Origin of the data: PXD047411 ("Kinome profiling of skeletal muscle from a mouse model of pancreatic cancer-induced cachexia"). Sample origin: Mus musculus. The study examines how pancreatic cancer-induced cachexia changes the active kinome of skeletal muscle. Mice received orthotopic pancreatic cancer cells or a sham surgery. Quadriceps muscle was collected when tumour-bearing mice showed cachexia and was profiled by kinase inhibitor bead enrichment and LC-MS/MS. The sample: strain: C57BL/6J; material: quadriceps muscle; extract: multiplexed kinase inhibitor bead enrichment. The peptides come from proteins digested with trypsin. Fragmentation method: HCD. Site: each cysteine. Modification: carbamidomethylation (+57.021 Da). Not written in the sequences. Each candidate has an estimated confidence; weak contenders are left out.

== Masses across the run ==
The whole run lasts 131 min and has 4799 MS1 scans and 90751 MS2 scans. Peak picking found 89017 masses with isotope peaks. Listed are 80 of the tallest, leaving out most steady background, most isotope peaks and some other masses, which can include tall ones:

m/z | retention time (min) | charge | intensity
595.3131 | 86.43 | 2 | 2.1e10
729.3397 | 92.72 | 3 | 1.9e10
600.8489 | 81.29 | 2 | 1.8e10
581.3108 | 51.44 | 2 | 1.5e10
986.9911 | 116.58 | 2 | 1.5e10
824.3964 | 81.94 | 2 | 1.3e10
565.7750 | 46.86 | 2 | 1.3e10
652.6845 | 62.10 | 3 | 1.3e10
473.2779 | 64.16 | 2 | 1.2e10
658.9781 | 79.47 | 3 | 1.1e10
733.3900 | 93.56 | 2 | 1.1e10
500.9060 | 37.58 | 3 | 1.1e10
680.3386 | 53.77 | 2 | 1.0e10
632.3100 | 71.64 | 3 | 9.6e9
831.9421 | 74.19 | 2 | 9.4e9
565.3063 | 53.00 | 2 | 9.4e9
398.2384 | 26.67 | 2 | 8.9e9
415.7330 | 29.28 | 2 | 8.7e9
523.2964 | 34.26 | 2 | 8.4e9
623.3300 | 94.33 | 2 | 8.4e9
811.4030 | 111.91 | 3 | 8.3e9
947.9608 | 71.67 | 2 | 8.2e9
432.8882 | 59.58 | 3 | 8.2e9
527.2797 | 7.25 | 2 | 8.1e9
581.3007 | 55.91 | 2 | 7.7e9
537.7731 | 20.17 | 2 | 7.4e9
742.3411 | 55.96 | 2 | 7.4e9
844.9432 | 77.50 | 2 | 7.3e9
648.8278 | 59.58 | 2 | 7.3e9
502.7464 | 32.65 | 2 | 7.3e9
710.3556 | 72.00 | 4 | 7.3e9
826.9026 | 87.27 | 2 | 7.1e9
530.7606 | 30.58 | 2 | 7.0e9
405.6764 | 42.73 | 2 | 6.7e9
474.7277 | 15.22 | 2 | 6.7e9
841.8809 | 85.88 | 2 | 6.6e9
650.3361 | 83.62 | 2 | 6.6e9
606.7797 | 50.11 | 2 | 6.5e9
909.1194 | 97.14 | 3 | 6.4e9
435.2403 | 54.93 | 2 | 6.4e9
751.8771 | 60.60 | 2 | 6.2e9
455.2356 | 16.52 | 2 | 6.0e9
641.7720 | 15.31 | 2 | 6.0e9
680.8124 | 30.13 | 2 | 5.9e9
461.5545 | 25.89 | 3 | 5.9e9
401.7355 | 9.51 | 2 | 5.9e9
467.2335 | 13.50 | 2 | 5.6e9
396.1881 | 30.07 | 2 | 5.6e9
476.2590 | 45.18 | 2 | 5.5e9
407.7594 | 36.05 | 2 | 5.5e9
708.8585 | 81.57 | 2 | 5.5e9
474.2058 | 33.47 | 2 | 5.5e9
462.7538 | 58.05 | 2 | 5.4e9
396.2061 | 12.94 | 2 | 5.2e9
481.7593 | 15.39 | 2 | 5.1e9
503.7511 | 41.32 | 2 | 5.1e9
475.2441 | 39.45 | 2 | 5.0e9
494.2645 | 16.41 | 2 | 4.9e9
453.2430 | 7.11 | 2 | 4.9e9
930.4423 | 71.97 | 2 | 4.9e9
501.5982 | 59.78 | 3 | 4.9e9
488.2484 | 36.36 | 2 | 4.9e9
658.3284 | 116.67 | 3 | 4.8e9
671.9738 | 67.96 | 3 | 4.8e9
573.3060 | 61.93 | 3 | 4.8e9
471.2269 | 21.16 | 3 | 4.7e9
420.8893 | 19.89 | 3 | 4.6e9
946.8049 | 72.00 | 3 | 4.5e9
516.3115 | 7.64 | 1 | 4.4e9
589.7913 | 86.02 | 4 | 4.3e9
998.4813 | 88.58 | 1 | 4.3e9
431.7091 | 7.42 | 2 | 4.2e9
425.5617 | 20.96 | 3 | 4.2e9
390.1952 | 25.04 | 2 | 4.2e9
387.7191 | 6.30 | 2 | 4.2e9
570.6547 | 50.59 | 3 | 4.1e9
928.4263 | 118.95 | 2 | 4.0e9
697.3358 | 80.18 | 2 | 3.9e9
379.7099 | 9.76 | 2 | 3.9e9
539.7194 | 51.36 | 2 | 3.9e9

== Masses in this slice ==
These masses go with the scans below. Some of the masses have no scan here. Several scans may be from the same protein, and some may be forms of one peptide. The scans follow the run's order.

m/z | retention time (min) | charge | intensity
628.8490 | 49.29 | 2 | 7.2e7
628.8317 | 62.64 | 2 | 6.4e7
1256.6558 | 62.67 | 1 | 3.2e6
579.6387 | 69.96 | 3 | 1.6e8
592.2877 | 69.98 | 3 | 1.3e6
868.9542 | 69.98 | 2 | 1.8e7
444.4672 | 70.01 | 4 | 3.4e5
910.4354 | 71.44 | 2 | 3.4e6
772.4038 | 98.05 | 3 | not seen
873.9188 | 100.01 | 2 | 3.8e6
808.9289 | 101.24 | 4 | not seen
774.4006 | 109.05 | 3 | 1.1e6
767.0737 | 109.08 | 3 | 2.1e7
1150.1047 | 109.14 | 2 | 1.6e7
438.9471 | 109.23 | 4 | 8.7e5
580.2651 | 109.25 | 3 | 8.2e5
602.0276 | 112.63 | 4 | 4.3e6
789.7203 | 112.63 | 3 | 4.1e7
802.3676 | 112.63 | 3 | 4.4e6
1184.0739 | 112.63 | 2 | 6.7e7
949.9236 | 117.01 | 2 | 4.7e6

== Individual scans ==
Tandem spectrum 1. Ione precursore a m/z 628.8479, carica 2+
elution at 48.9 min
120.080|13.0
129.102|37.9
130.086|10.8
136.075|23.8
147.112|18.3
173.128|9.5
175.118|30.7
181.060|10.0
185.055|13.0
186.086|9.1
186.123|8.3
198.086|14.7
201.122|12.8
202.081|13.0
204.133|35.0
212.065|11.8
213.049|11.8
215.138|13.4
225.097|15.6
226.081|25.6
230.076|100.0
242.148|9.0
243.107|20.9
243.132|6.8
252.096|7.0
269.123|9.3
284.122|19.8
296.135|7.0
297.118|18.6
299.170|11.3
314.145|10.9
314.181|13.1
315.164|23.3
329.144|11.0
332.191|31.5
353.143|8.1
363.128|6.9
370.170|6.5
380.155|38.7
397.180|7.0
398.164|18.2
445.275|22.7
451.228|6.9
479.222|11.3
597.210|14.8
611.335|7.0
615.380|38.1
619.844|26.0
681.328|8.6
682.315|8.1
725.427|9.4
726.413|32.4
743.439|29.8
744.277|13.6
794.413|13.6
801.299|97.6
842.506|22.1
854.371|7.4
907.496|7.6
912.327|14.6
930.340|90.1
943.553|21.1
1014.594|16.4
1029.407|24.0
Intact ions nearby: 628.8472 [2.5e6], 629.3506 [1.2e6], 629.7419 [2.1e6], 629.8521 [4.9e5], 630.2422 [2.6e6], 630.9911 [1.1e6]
Best candidate: QNATVQGLIQGK - very strong
From: Titin (Ttn, A2ASS6)
Fragment annotation:
| m/z | ion |
|---|---|
| 129.102 | y1-18 |
| 130.086 | y1-17 |
| 147.112 | y1 |
| 186.123 | y2-18 |
| 204.133 | y2 |
| 225.097 | b2-18 |
| 226.081 | b2-17 |
| 243.107 | b2 |
| 296.135 | b3-18 |
| 297.118 | b3-17 |
| 299.170 | QGL internal |
| 314.145 | b3 |
| 314.181 | y3-18 |
| 315.164 | y3-17 |
| 332.191 | y3 |
| 397.180 | b4-18 |
| 398.164 | b4-17 |
| 445.275 | y4 |
| 615.380 | y6 |
| 619.844 | precursor-18^2+ |
| 681.328 | b7-18 |
| 682.315 | b7-17 |
| 726.413 | y7-17 |
| 743.439 | y7 |
| 794.413 | b8-18 |
| 842.506 | y8 |
| 907.496 | b9-18 |
| 943.553 | y9 |
| 1014.594 | y10 |

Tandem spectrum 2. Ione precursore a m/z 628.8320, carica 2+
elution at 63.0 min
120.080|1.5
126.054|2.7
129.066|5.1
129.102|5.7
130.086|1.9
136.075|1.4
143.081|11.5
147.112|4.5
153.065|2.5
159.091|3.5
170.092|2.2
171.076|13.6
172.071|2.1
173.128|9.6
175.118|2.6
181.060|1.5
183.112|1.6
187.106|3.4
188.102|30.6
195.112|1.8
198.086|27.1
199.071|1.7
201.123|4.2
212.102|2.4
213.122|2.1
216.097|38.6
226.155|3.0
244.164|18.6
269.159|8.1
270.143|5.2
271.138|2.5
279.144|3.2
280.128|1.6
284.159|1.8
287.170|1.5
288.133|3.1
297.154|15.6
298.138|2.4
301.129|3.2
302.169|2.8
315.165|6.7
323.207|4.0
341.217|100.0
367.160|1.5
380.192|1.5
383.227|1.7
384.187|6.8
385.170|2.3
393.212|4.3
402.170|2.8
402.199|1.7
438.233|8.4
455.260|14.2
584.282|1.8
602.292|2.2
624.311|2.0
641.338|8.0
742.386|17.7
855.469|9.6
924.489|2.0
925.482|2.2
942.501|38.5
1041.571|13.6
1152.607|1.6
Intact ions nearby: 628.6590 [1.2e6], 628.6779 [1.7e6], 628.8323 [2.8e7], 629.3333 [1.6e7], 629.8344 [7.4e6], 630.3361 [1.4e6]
Best candidate: NTVSLTWNPPK - very strong
From: Titin (Ttn, A2ASS6)
Fragment annotation:
| m/z | ion |
|---|---|
| 129.102 | y1-18 |
| 130.086 | y1-17 |
| 147.112 | y1 |
| 159.091 | W immonium |
| 173.128 | TV-28 internal |
| 183.112 | TV-18 internal |
| 187.106 | VS internal |
| 188.102 | a2 |
| 195.112 | PP internal |
| 198.086 | b2-18 |
| 199.071 | b2-17 |
| 201.123 | TV internal |
| 212.102 | NP internal |
| 216.097 | b2 |
| 226.155 | y2-18 |
| 244.164 | y2 |
| 284.159 | SLT-18 internal |
| 287.170 | a3 |
| 288.133 | TW internal |
| 297.154 | b3-18 |
| 298.138 | b3-17 |
| 301.129 | WN internal |
| 302.169 | SLT internal |
| 315.165 | b3 |
| 323.207 | y3-18 |
| 341.217 | y3 |
| 384.187 | b4-18 |
| 385.170 | b4-17 |
| 402.199 | b4 |
| 438.233 | y4-17 |
| 455.260 | y4 |
| 624.311 | y5-17 |
| 641.338 | y5 |
| 742.386 | y6 |
| 855.469 | y7 |
| 924.489 | y8-18 |
| 925.482 | y8-17 |
| 942.501 | y8 |
| 1041.571 | y9 |

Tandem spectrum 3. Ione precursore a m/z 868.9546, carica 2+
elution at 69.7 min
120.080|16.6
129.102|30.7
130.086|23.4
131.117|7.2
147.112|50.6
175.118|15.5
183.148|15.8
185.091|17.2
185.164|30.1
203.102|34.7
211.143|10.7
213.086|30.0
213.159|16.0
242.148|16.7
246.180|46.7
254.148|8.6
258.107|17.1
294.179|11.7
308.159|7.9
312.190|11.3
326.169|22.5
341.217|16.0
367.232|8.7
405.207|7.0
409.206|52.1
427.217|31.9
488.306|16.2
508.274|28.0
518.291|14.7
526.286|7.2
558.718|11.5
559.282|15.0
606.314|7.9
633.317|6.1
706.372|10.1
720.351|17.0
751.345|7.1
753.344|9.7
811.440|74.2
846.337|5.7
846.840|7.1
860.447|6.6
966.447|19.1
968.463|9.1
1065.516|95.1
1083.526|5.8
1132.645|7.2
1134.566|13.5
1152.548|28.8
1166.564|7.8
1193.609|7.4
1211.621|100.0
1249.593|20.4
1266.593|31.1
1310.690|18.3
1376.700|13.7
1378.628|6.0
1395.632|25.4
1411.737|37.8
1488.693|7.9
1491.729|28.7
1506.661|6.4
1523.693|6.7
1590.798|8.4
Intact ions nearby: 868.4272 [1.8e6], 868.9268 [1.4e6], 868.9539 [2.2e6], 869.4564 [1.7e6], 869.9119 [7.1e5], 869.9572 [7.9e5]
Best candidate: DPITVPERPEDLEVK - very strong
From: Titin (Ttn, A2ASS6)
Fragment annotation:
| m/z | ion |
|---|---|
| 129.102 | y1-18 |
| 130.086 | y1-17 |
| 147.112 | y1 |
| 183.148 | PI-28 internal |
| 185.091 | a2 |
| 211.143 | PI internal |
| 213.086 | b2 |
| 246.180 | y2 |
| 294.179 | PIT-18 internal |
| 308.159 | b3-18 |
| 312.190 | PIT internal |
| 326.169 | b3 |
| 409.206 | b4-18 |
| 427.217 | b4 |
| 488.306 | y4 |
| 508.274 | b5-18 |
| 526.286 | b5 |
| 559.282 | b10-17^2+ |
| 606.314 | y10^2+ |
| 706.372 | y12^2+ |
| 811.440 | y14^2+ |
| 860.447 | precursor-17^2+ |
| 1134.566 | b10 |
| 1193.609 | y10-18 |
| 1211.621 | y10 |
| 1249.593 | b11 |
| 1310.690 | y11 |
| 1411.737 | y12 |
| 1491.729 | b13 |
| 1590.798 | b14 |
Apparently also in the isolation window: VLQENSPTFSDLTER (2+, m/z 868.43): y1 175.118, b2 213.159, b3 341.217, y3 405.207, y4 518.291, y5 633.317, y6 720.351, y8 968.463, y9 1065.516, y10 1152.548, y11 1266.593, y12 1395.632, y13 1523.693

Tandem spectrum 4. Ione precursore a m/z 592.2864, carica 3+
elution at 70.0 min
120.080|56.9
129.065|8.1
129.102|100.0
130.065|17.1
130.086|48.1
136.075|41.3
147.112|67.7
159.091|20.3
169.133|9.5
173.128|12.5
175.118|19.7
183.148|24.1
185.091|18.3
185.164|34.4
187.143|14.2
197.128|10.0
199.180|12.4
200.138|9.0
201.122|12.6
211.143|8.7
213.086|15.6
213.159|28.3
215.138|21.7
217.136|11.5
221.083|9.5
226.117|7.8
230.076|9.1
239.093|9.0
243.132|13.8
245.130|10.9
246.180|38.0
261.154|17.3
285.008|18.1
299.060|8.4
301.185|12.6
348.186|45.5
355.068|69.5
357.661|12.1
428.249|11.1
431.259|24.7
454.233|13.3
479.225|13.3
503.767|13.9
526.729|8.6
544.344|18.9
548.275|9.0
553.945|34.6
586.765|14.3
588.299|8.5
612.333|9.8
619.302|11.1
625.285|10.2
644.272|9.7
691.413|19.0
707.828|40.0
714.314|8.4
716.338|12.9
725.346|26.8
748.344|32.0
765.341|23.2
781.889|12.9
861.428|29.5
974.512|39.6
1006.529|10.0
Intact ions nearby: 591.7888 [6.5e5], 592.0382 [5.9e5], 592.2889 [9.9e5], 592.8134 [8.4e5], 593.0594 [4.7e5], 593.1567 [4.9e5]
Compared with scan 3, the neutral mass is about 37.94 Da heavier. Shared peaks include scan 3's b2, y1 and y2. Shifted by that mass, divided by the ion's charge: scan 3's y10^2+ to 625.285, y12^2+ to 725.346.
Best candidate: DPITVPERPEDLEVK with a calcium ion in place of two protons (+37.947 Da); the site is not settled - strong
From: Titin (Ttn, A2ASS6)
Fragment annotation:
| m/z | ion |
|---|---|
| 129.102 | y1-18 |
| 130.086 | y1-17 |
| 147.112 | y1 |
| 185.091 | a2 |
| 213.086 | b2 |
| 246.180 | y2 |
| 553.945 | y14^3+ |
| 586.765 | b10^2+ |
| 625.285 | y10^2+ |
| 644.272 | b11^2+ |
| 716.338 | y12-18^2+ |
| 725.346 | y12^2+ |
| 765.341 | b13^2+ |
| 781.889 | y13^2+ |

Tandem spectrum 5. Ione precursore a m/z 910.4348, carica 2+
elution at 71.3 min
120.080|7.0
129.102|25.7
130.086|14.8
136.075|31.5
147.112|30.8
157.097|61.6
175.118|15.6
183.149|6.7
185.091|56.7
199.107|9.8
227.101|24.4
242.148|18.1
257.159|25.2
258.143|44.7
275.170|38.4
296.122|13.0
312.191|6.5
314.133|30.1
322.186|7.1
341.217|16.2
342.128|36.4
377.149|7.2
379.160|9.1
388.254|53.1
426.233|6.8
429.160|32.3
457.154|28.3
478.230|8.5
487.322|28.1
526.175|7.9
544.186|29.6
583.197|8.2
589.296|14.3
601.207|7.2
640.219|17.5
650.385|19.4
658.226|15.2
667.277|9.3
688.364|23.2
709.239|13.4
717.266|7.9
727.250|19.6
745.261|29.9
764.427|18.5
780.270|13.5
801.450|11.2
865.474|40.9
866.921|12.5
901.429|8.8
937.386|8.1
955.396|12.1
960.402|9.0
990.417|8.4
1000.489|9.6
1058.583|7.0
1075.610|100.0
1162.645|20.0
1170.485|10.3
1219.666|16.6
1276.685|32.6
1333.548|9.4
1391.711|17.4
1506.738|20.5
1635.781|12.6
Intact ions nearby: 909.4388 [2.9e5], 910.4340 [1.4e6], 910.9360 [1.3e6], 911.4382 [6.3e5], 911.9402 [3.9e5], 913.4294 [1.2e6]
Best candidate: SPEDDGGSPITNYVIQK - very strong
From: Titin (Ttn, A2ASS6)
Fragment annotation:
| m/z | ion |
|---|---|
| 129.102 | y1-18 |
| 130.086 | y1-17 |
| 136.075 | Y immonium |
| 147.112 | y1 |
| 157.097 | a2 |
| 185.091 | b2 |
| 199.107 | PE-28 internal |
| 227.101 | PE internal |
| 242.148 | IQ internal |
| 257.159 | y2-18 |
| 258.143 | y2-17 |
| 275.170 | y2 |
| 296.122 | b3-18 |
| 312.191 | PIT internal |
| 314.133 | b3 |
| 341.217 | VIQ internal |
| 342.128 | PED internal |
| 379.160 | TNY internal |
| 388.254 | y3 |
| 426.233 | PITN internal |
| 429.160 | b4 |
| 457.154 | PEDD internal |
| 478.230 | TNYV internal |
| 487.322 | y4 |
| 526.175 | b5-18 |
| 544.186 | b5 |
| 583.197 | b6-18 |
| 589.296 | PITNY internal |
| 601.207 | b6 |
| 640.219 | b7-18 |
| 650.385 | y5 |
| 658.226 | b7 |
| 688.364 | PITNYV internal |
| 717.266 | a8 |
| 727.250 | b8-18 |
| 745.261 | b8 |
| 764.427 | y6 |
| 865.474 | y7 |
| 866.921 | y16^2+ |
| 901.429 | precursor-18^2+ |
| 937.386 | b10-18 |
| 955.396 | b10 |
| 1058.583 | y9-17 |
| 1075.610 | y9 |
| 1162.645 | y10 |
| 1170.485 | b12 |
| 1219.666 | y11 |
| 1276.685 | y12 |
| 1333.548 | b13 |
| 1391.711 | y13 |
| 1506.738 | y14 |
| 1635.781 | y15 |

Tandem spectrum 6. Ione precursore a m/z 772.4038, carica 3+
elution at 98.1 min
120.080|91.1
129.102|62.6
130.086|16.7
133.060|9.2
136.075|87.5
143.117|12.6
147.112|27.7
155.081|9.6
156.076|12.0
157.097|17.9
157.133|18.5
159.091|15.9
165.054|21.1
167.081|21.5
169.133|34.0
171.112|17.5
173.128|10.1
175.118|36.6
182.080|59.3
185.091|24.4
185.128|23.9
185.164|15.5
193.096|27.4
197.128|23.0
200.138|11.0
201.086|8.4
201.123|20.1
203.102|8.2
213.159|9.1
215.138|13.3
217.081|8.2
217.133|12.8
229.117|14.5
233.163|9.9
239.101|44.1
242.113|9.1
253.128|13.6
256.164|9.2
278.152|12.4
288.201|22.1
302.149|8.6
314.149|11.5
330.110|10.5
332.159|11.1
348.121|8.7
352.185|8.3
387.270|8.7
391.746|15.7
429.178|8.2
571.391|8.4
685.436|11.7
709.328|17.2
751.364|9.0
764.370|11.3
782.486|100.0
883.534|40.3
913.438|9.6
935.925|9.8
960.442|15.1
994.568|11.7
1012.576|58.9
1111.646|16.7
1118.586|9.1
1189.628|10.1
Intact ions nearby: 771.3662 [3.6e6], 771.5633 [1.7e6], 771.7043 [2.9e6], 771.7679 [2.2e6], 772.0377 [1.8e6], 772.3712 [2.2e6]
Best candidate: IAAENSIGM(ox)GPFVETPNALVIR - very strong
From: Titin (Ttn, A2ASS6)
Fragment annotation:
| m/z | ion |
|---|---|
| 120.080 | F immonium |
| 157.133 | a2 |
| 175.118 | y1 |
| 185.128 | b2 |
| 256.164 | b3 |
| 288.201 | y2 |
| 302.149 | GPF internal |
| 387.270 | y3 |
| 391.746 | y7^2+ |
| 571.391 | y5 |
| 685.436 | y6 |
| 782.486 | y7 |
| 883.534 | y8 |
| 960.442 | b10 |
| 994.568 | y9-18 |
| 1012.576 | y9 |
| 1111.646 | y10 |

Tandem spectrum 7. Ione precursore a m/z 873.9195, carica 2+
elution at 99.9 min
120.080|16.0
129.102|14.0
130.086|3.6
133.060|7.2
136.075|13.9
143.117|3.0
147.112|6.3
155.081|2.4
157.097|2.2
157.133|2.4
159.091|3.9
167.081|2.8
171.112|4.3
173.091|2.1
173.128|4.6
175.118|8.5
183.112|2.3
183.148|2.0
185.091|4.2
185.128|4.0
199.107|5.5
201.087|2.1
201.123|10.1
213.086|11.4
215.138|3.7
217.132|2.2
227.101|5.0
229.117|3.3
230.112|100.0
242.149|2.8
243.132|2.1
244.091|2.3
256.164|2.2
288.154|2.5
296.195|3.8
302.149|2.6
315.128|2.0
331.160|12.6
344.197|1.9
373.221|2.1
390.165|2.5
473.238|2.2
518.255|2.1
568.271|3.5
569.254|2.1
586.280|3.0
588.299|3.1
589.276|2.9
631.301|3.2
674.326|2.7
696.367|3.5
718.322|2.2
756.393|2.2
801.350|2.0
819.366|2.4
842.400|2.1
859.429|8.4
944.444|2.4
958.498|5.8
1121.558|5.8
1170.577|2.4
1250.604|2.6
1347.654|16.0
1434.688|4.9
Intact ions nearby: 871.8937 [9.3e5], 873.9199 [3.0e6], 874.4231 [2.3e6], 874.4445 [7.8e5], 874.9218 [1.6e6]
Best candidate: IAAENSIGMGPFVETPN - very strong
From: Titin (Ttn, A2ASS6)
Fragment annotation:
| m/z | ion |
|---|---|
| 120.080 | F immonium |
| 133.060 | y1 |
| 143.117 | IG-28 internal |
| 155.081 | GP internal |
| 157.133 | a2 |
| 171.112 | IG internal |
| 173.091 | AE-28 internal |
| 173.128 | SI-28 internal |
| 183.112 | SI-18 internal |
| 185.128 | b2 |
| 199.107 | TP internal |
| 201.087 | AE internal |
| 201.123 | SI internal |
| 213.086 | y2-17 |
| 229.117 | VE internal |
| 230.112 | y2 |
| 244.091 | EN internal |
| 256.164 | b3 |
| 302.149 | IGM internal |
| 315.128 | AEN internal |
| 331.160 | y3 |
| 344.197 | PFV internal |
| 473.238 | PFVE internal |
| 568.271 | b6-18 |
| 569.254 | b6-17 |
| 586.280 | b6 |
| 756.393 | b8 |
| 842.400 | y8-18 |
| 944.444 | b10 |

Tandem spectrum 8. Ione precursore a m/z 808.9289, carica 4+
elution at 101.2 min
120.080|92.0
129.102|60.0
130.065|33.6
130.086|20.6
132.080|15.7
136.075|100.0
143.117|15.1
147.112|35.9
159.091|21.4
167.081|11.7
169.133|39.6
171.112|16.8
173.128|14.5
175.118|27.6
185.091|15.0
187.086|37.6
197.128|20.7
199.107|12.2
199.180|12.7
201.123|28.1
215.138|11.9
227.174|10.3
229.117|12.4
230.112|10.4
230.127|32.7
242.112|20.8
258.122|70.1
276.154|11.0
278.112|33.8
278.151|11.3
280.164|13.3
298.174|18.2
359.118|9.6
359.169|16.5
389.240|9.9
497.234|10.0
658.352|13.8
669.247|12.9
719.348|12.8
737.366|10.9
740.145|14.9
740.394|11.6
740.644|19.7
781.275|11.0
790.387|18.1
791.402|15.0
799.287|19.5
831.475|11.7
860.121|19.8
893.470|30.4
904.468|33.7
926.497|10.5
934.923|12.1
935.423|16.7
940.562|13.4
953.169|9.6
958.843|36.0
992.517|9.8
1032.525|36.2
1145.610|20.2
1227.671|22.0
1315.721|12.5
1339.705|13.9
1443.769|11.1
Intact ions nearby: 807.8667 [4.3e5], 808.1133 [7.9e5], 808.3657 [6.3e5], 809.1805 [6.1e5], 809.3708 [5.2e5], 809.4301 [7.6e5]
Best candidate: AWTPVTYTVTRQNATVQGLIQGKSYFFR - strong
From: Titin (Ttn, A2ASS6)
Fragment annotation:
| m/z | ion |
|---|---|
| 120.080 | F immonium |
| 136.075 | Y immonium |
| 143.117 | GL-28 internal |
| 159.091 | W immonium |
| 169.133 | PV-28 internal |
| 171.112 | GL internal |
| 173.128 | VT-28 internal |
| 175.118 | y1 |
| 197.128 | PV internal |
| 199.107 | TP internal |
| 199.180 | LI-28 internal |
| 201.123 | VT internal |
| 227.174 | LI internal |
| 230.127 | a2 |
| 258.122 | b2 |
| 280.164 | TPV-18 internal |
| 298.174 | TPV internal |
| 359.169 | b3 |
| 658.352 | y11^2+ |
| 719.348 | y5 |
| 893.470 | y23^3+ |
| 904.468 | y7 |
| 926.497 | y24^3+ |
| 958.843 | y25^3+ |
| 992.517 | y26^3+ |
| 1032.525 | y8 |
| 1145.610 | y9 |
| 1315.721 | y11 |
| 1339.705 | y23^2+ |
| 1443.769 | y12 |

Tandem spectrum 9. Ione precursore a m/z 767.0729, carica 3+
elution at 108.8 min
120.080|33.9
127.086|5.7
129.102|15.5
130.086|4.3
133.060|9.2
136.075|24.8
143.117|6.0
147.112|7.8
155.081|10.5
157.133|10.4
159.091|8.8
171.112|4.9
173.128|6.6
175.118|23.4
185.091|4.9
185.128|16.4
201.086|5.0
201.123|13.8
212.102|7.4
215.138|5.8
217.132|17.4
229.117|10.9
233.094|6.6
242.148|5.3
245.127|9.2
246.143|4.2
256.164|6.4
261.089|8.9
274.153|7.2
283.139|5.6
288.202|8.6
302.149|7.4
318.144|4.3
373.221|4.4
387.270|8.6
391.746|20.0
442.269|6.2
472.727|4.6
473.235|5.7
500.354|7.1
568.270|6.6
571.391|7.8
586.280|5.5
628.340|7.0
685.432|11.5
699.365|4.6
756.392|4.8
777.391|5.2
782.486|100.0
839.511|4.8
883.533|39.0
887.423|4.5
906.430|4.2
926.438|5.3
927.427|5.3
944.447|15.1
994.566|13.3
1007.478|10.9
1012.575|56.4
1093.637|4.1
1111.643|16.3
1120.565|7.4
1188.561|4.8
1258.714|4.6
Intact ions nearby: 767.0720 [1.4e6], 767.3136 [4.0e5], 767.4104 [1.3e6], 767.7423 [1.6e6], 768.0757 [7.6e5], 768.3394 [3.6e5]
Against scan 6, this peptide measures about 15.99 Da lighter. Shared peaks include scan 6's y3, y5, y6, y7, y7^2+, y8, y9 and y10. Shifted by that mass: that scan's b10 to 944.447.
Best candidate: IAAENSIGMGPFVETPNALVIR - very strong
From: Titin (Ttn, A2ASS6)
Fragment annotation:
| m/z | ion |
|---|---|
| 120.080 | F immonium |
| 127.086 | GP-28 internal |
| 143.117 | IG-28 internal |
| 155.081 | GP internal |
| 157.133 | a2 |
| 171.112 | IG internal |
| 173.128 | SI-28 internal |
| 175.118 | y1 |
| 185.128 | b2 |
| 201.086 | AE internal |
| 201.123 | SI internal |
| 212.102 | PN internal |
| 217.132 | PF-28 internal |
| 229.117 | VE internal |
| 245.127 | PF internal |
| 256.164 | b3 |
| 283.139 | PNA internal |
| 288.202 | y2 |
| 302.149 | GPF internal |
| 387.270 | y3 |
| 391.746 | y7^2+ |
| 442.269 | y8^2+ |
| 473.235 | PFVE internal |
| 500.354 | y4 |
| 568.270 | b6-18 |
| 571.391 | y5 |
| 586.280 | b6 |
| 685.432 | y6 |
| 699.365 | b7 |
| 756.392 | b8 |
| 782.486 | y7 |
| 883.533 | y8 |
| 887.423 | b9 |
| 926.438 | b10-18 |
| 927.427 | b10-17 |
| 944.447 | b10 |
| 994.566 | y9-18 |
| 1012.575 | y9 |
| 1093.637 | y10-18 |
| 1111.643 | y10 |
| 1188.561 | b12 |
| 1258.714 | y11 |

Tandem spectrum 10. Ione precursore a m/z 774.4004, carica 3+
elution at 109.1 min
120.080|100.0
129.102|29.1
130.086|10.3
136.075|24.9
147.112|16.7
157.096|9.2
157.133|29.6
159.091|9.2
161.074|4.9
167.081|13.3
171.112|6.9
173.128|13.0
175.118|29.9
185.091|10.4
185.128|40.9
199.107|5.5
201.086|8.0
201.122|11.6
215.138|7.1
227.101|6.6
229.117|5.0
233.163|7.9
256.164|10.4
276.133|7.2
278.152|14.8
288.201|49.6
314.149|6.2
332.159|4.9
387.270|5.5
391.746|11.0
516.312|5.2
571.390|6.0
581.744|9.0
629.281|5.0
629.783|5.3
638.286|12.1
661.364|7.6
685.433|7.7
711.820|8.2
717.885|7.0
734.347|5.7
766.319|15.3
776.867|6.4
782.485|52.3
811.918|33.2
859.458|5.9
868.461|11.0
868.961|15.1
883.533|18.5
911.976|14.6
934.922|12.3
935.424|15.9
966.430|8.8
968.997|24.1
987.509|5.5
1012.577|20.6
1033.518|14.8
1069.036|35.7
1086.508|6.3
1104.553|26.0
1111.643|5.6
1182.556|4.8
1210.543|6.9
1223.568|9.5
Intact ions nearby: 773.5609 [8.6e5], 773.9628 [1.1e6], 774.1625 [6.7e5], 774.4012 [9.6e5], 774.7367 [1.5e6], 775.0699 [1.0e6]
Best candidate: none found

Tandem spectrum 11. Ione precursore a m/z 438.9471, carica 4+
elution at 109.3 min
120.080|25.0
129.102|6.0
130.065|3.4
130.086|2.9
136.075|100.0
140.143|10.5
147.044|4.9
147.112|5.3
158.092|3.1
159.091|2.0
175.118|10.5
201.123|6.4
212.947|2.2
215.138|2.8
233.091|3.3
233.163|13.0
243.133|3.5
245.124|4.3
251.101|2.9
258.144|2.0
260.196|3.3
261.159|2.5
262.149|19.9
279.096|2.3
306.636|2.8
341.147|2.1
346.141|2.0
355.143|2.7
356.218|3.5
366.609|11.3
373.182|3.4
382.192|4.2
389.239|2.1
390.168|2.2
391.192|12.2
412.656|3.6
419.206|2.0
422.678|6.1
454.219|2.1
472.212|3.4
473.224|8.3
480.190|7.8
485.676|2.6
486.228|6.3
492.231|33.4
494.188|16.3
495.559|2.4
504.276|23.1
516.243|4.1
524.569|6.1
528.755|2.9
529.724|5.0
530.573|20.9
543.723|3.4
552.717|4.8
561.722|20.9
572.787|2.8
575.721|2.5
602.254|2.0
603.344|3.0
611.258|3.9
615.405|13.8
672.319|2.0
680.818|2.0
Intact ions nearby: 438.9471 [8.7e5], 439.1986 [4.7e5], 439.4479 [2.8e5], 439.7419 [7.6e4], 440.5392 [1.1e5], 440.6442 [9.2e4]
Best candidate: unidentified

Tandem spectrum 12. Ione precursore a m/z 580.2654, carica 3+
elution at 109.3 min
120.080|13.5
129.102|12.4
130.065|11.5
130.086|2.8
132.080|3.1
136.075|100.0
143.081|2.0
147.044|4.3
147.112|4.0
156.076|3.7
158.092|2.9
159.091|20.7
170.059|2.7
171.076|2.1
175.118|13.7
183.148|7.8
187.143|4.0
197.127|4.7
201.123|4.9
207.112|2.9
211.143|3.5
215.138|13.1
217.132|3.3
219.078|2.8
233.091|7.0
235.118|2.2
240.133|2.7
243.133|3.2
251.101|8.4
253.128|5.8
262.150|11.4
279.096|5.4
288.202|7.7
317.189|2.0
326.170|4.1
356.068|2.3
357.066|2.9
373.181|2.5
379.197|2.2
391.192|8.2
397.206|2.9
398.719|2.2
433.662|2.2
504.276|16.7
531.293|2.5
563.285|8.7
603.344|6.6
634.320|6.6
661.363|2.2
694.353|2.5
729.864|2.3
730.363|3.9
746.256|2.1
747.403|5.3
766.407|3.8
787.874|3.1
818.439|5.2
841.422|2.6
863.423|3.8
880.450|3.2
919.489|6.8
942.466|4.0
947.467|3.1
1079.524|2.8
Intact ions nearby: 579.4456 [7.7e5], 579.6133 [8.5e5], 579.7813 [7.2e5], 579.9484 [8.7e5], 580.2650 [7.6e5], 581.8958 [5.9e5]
Best candidate: YDGGSEIINYVLESR plus an aluminium ion in place of three protons (+23.958 Da), site not determined - strong
From: Titin (Ttn, A2ASS6)
Fragment annotation:
| m/z | ion |
|---|---|
| 136.075 | Y immonium |
| 158.092 | y1-17 |
| 175.118 | y1 |
| 215.138 | EI-28 internal |
| 243.133 | EI internal |
| 262.150 | y2 |
| 373.181 | y3-18 |
| 391.192 | y3 |
| 504.276 | y4 |
| 603.344 | y5 |
| 746.256 | b7 |
| 766.407 | y6 |
| 863.423 | y7-17 |
| 880.450 | y7 |

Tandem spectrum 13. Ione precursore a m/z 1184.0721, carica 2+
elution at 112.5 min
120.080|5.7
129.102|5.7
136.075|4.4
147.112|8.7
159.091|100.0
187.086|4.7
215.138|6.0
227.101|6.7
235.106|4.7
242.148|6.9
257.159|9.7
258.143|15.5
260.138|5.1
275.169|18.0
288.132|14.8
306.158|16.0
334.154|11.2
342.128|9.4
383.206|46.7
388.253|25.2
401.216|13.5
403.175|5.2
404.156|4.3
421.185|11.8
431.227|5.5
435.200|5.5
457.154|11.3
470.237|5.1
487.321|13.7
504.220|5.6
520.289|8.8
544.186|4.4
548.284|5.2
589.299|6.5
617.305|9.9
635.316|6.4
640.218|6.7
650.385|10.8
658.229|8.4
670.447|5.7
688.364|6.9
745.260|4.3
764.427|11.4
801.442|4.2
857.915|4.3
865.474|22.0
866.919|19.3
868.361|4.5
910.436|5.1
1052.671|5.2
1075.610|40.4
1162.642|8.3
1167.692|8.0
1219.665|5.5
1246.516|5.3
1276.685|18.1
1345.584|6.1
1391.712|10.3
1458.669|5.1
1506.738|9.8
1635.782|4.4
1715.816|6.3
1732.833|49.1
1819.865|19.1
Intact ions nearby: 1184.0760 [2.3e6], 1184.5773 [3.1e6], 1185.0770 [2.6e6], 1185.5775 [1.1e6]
Against scan 5, the neutral mass is about 547.27 Da heavier. The peaks in common include scan 5's y9, y10, y11, y12, y13, y14, y15 and y16^2+.
Best candidate: LTWFSPEDDGGSPITNYVIQK - very strong
From: Titin (Ttn, A2ASS6)
Fragment annotation:
| m/z | ion |
|---|---|
| 120.080 | F immonium |
| 129.102 | y1-18 |
| 136.075 | Y immonium |
| 147.112 | y1 |
| 159.091 | W immonium |
| 215.138 | b2 |
| 227.101 | PE internal |
| 235.106 | FS internal |
| 242.148 | IQ internal |
| 257.159 | y2-18 |
| 258.143 | y2-17 |
| 260.138 | TW-28 internal |
| 275.169 | y2 |
| 288.132 | TW internal |
| 306.158 | WF-28 internal |
| 334.154 | WF internal |
| 342.128 | PED internal |
| 383.206 | b3-18 |
| 388.253 | y3 |
| 401.216 | b3 |
| 403.175 | WFS-18 internal |
| 421.185 | WFS internal |
| 435.200 | TWF internal |
| 457.154 | PEDD internal |
| 487.321 | y4 |
| 520.289 | a4 |
| 548.284 | b4 |
| 589.299 | PITNY internal |
| 617.305 | b5-18 |
| 635.316 | b5 |
| 650.385 | y5 |
| 688.364 | PITNYV internal |
| 764.427 | y6 |
| 857.915 | y16-18^2+ |
| 865.474 | y7 |
| 866.919 | y16^2+ |
| 910.436 | y17^2+ |
| 1075.610 | y9 |
| 1162.642 | y10 |
| 1219.665 | y11 |
| 1276.685 | y12 |
| 1391.712 | y13 |
| 1506.738 | y14 |
| 1635.782 | y15 |
| 1715.816 | y16-17 |
| 1732.833 | y16 |
| 1819.865 | y17 |

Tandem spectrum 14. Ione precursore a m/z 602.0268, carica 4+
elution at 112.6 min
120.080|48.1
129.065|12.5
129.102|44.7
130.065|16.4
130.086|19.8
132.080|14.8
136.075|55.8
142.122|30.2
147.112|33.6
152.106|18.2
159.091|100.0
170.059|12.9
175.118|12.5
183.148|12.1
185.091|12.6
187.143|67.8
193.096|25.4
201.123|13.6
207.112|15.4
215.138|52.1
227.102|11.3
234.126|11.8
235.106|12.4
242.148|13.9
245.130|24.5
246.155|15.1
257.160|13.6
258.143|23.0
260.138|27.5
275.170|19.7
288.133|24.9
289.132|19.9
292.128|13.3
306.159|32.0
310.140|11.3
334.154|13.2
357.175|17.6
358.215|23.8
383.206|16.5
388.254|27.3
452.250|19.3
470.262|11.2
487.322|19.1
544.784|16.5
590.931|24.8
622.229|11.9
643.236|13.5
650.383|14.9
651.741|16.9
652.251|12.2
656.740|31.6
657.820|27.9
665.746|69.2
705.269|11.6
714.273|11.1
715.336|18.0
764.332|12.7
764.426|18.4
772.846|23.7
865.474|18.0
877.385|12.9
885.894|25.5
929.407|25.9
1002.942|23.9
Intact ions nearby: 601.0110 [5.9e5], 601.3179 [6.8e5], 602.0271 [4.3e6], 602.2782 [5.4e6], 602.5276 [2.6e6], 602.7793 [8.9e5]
Against scan 13, this peptide measures about 37.95 Da heavier. Shared peaks include that scan's b2, y1, y2, y3, y4, y5, y6 and y7. Shifted by that mass, divided by the ion's charge: that scan's y16^2+ to 885.894, y17^2+ to 929.407.
Best candidate: LTWFSPEDDGGSPITNYVIQK and a calcium ion in place of two protons (+37.947 Da), position not fixed by the fragments - strong
From: Titin (Ttn, A2ASS6)
Fragment annotation:
| m/z | ion |
|---|---|
| 120.080 | F immonium |
| 129.102 | y1-18 |
| 130.086 | y1-17 |
| 136.075 | Y immonium |
| 147.112 | y1 |
| 159.091 | W immonium |
| 185.091 | SP internal |
| 187.143 | a2 |
| 207.112 | FS-28 internal |
| 215.138 | b2 |
| 227.102 | PE internal |
| 235.106 | FS internal |
| 242.148 | IQ internal |
| 257.160 | y2-18 |
| 258.143 | y2-17 |
| 260.138 | TW-28 internal |
| 275.170 | y2 |
| 288.133 | TW internal |
| 306.159 | WF-28 internal |
| 334.154 | WF internal |
| 383.206 | b3-18 |
| 388.254 | y3 |
| 487.322 | y4 |
| 650.383 | y5 |
| 715.336 | y13^2+ |
| 764.332 | y14-17^2+ |
| 764.426 | y6 |
| 772.846 | y14^2+ |
| 865.474 | y7 |
| 877.385 | y16-17^2+ |
| 885.894 | y16^2+ |
| 929.407 | y17^2+ |
| 1002.942 | y18^2+ |

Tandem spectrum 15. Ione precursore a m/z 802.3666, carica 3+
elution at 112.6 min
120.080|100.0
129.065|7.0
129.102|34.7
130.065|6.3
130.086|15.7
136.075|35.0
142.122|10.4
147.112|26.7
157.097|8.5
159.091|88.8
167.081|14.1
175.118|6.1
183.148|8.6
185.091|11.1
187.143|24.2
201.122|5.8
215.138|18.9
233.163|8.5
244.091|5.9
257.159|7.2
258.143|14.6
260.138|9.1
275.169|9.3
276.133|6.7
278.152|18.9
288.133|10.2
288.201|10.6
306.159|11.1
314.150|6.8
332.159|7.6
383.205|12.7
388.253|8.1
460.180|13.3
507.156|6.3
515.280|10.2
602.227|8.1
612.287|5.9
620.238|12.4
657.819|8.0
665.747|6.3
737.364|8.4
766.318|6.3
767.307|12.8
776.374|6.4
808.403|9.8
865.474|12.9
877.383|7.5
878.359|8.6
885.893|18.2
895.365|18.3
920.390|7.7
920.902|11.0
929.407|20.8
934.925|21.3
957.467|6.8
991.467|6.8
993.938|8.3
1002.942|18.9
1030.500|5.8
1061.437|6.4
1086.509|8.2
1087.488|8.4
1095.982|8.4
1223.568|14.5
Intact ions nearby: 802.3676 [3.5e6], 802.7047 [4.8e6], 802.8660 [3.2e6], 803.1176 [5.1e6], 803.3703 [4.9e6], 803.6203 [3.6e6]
Best candidate: LTWFSPEDDGGSPITNYVIQK + a calcium ion in place of two protons (+37.947 Da) (site open) - weak
From: Titin (Ttn, A2ASS6), if the peptide is right
Fragment annotation:
| m/z | ion |
|---|---|
| 120.080 | F immonium |
| 129.102 | y1-18 |
| 130.086 | y1-17 |
| 136.075 | Y immonium |
| 147.112 | y1 |
| 157.097 | SP-28 internal |
| 159.091 | W immonium |
| 167.081 | SP-18 internal |
| 185.091 | SP internal |
| 187.143 | a2 |
| 215.138 | b2 |
| 257.159 | y2-18 |
| 258.143 | y2-17 |
| 260.138 | TW-28 internal |
| 275.169 | y2 |
| 288.133 | TW internal |
| 314.150 | FSP-18 internal |
| 332.159 | FSP internal |
| 383.205 | b3-18 |
| 388.253 | y3 |
| 865.474 | y7 |
| 877.383 | y16-17^2+ |
| 885.893 | y16^2+ |
| 920.902 | y17-17^2+ |
| 929.407 | y17^2+ |
| 993.938 | y18-18^2+ |
| 1002.942 | y18^2+ |
| 1095.982 | y19^2+ |

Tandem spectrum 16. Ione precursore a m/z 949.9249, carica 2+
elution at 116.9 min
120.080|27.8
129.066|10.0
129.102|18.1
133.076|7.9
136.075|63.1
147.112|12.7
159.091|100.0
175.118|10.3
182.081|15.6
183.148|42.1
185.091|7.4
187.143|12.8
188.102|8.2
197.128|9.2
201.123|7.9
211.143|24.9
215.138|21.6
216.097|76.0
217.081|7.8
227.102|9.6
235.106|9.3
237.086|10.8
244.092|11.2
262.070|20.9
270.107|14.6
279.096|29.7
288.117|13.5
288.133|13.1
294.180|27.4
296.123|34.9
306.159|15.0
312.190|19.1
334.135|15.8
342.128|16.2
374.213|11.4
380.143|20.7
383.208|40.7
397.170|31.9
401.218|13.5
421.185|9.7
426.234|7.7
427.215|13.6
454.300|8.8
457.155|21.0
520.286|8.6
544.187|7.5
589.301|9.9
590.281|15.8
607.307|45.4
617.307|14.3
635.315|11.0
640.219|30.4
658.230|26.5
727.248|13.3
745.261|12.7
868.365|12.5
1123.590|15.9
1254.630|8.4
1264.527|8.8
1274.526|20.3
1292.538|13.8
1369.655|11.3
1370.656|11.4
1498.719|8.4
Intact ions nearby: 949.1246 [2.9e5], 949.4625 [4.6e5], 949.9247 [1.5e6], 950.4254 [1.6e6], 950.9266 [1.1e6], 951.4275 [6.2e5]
Relative to scan 13, this peptide measures about 468.29 Da lighter. Shared peaks include that scan's b2, b3 and b5. Shifted by that mass: that scan's y7 to 397.170 (y3 here), y9 to 607.307 (y5 here), y16 to 1264.527 (y12 here).
Best candidate: LTWFSPEDDGGSPITNY - strong
From: Titin (Ttn, A2ASS6)
Fragment annotation:
| m/z | ion |
|---|---|
| 120.080 | F immonium |
| 136.075 | Y immonium |
| 159.091 | W immonium |
| 182.081 | y1 |
| 183.148 | PI-28 internal |
| 185.091 | SP internal |
| 187.143 | a2 |
| 188.102 | TN-28 internal |
| 197.128 | b2-18 |
| 211.143 | PI internal |
| 215.138 | b2 |
| 216.097 | TN internal |
| 227.102 | PE internal |
| 235.106 | FS internal |
| 279.096 | y2-17 |
| 288.133 | TW internal |
| 294.180 | PIT-18 internal |
| 296.123 | y2 |
| 312.190 | PIT internal |
| 342.128 | PED internal |
| 380.143 | y3-17 |
| 383.208 | b3-18 |
| 397.170 | y3 |
| 401.218 | b3 |
| 421.185 | WFS internal |
| 426.234 | PITN internal |
| 457.155 | PEDD internal |
| 589.301 | y5-18 |
| 590.281 | y5-17 |
| 607.307 | y5 |
| 617.307 | b5-18 |
| 635.315 | b5 |
| 1264.527 | y12 |
| 1274.526 | b12-18 |
| 1292.538 | b12 |

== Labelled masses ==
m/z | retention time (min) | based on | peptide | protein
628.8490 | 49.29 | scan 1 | QNATVQGLIQGK | Ttn
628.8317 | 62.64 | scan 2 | NTVSLTWNPPK | Ttn
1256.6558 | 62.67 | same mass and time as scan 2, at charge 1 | NTVSLTWNPPK | Ttn
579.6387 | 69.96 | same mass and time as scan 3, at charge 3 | DPITVPERPEDLEVK | Ttn
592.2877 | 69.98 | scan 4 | DPITVPERPEDLEVK, carrying a calcium ion in place of two protons (+37.947 Da) at an undetermined site | Ttn
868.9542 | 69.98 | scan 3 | DPITVPERPEDLEVK | Ttn
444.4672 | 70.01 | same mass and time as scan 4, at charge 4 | DPITVPERPEDLEVK plus a calcium ion in place of two protons (+37.947 Da), site not determined | Ttn
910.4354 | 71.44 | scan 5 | SPEDDGGSPITNYVIQK | Ttn
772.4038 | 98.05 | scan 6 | IAAENSIGM(ox)GPFVETPNALVIR | Ttn
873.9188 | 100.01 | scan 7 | IAAENSIGMGPFVETPN | Ttn
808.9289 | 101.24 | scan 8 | AWTPVTYTVTRQNATVQGLIQGKSYFFR | Ttn
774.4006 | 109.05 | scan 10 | unassigned | -
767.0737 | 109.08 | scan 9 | IAAENSIGMGPFVETPNALVIR | Ttn
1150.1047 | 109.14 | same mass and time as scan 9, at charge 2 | IAAENSIGMGPFVETPNALVIR | Ttn
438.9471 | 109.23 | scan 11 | unassigned | -
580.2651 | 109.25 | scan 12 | YDGGSEIINYVLESR with an aluminium ion in place of three protons (+23.958 Da); the site is not settled | Ttn
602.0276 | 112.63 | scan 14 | LTWFSPEDDGGSPITNYVIQK plus a calcium ion in place of two protons (+37.947 Da), site not determined | Ttn
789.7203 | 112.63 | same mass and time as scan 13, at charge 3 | LTWFSPEDDGGSPITNYVIQK | Ttn
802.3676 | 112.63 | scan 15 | LTWFSPEDDGGSPITNYVIQK + a calcium ion in place of two protons (+37.947 Da) (site open) (only a guess) | Ttn, if the peptide is right
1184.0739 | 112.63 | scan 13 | LTWFSPEDDGGSPITNYVIQK | Ttn
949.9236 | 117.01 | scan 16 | LTWFSPEDDGGSPITNY | Ttn

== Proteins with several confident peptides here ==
- Scans 1, 2, 3, 4, 5, 6, 7, 8, 9, 12, 13, 14 and 16: 10 peptides of Titin (Ttn, A2ASS6). These scans cover residues 18424-18444, 18451-18515 and 18520-18545 of its 35213 residues. Scan 15 may belong here too.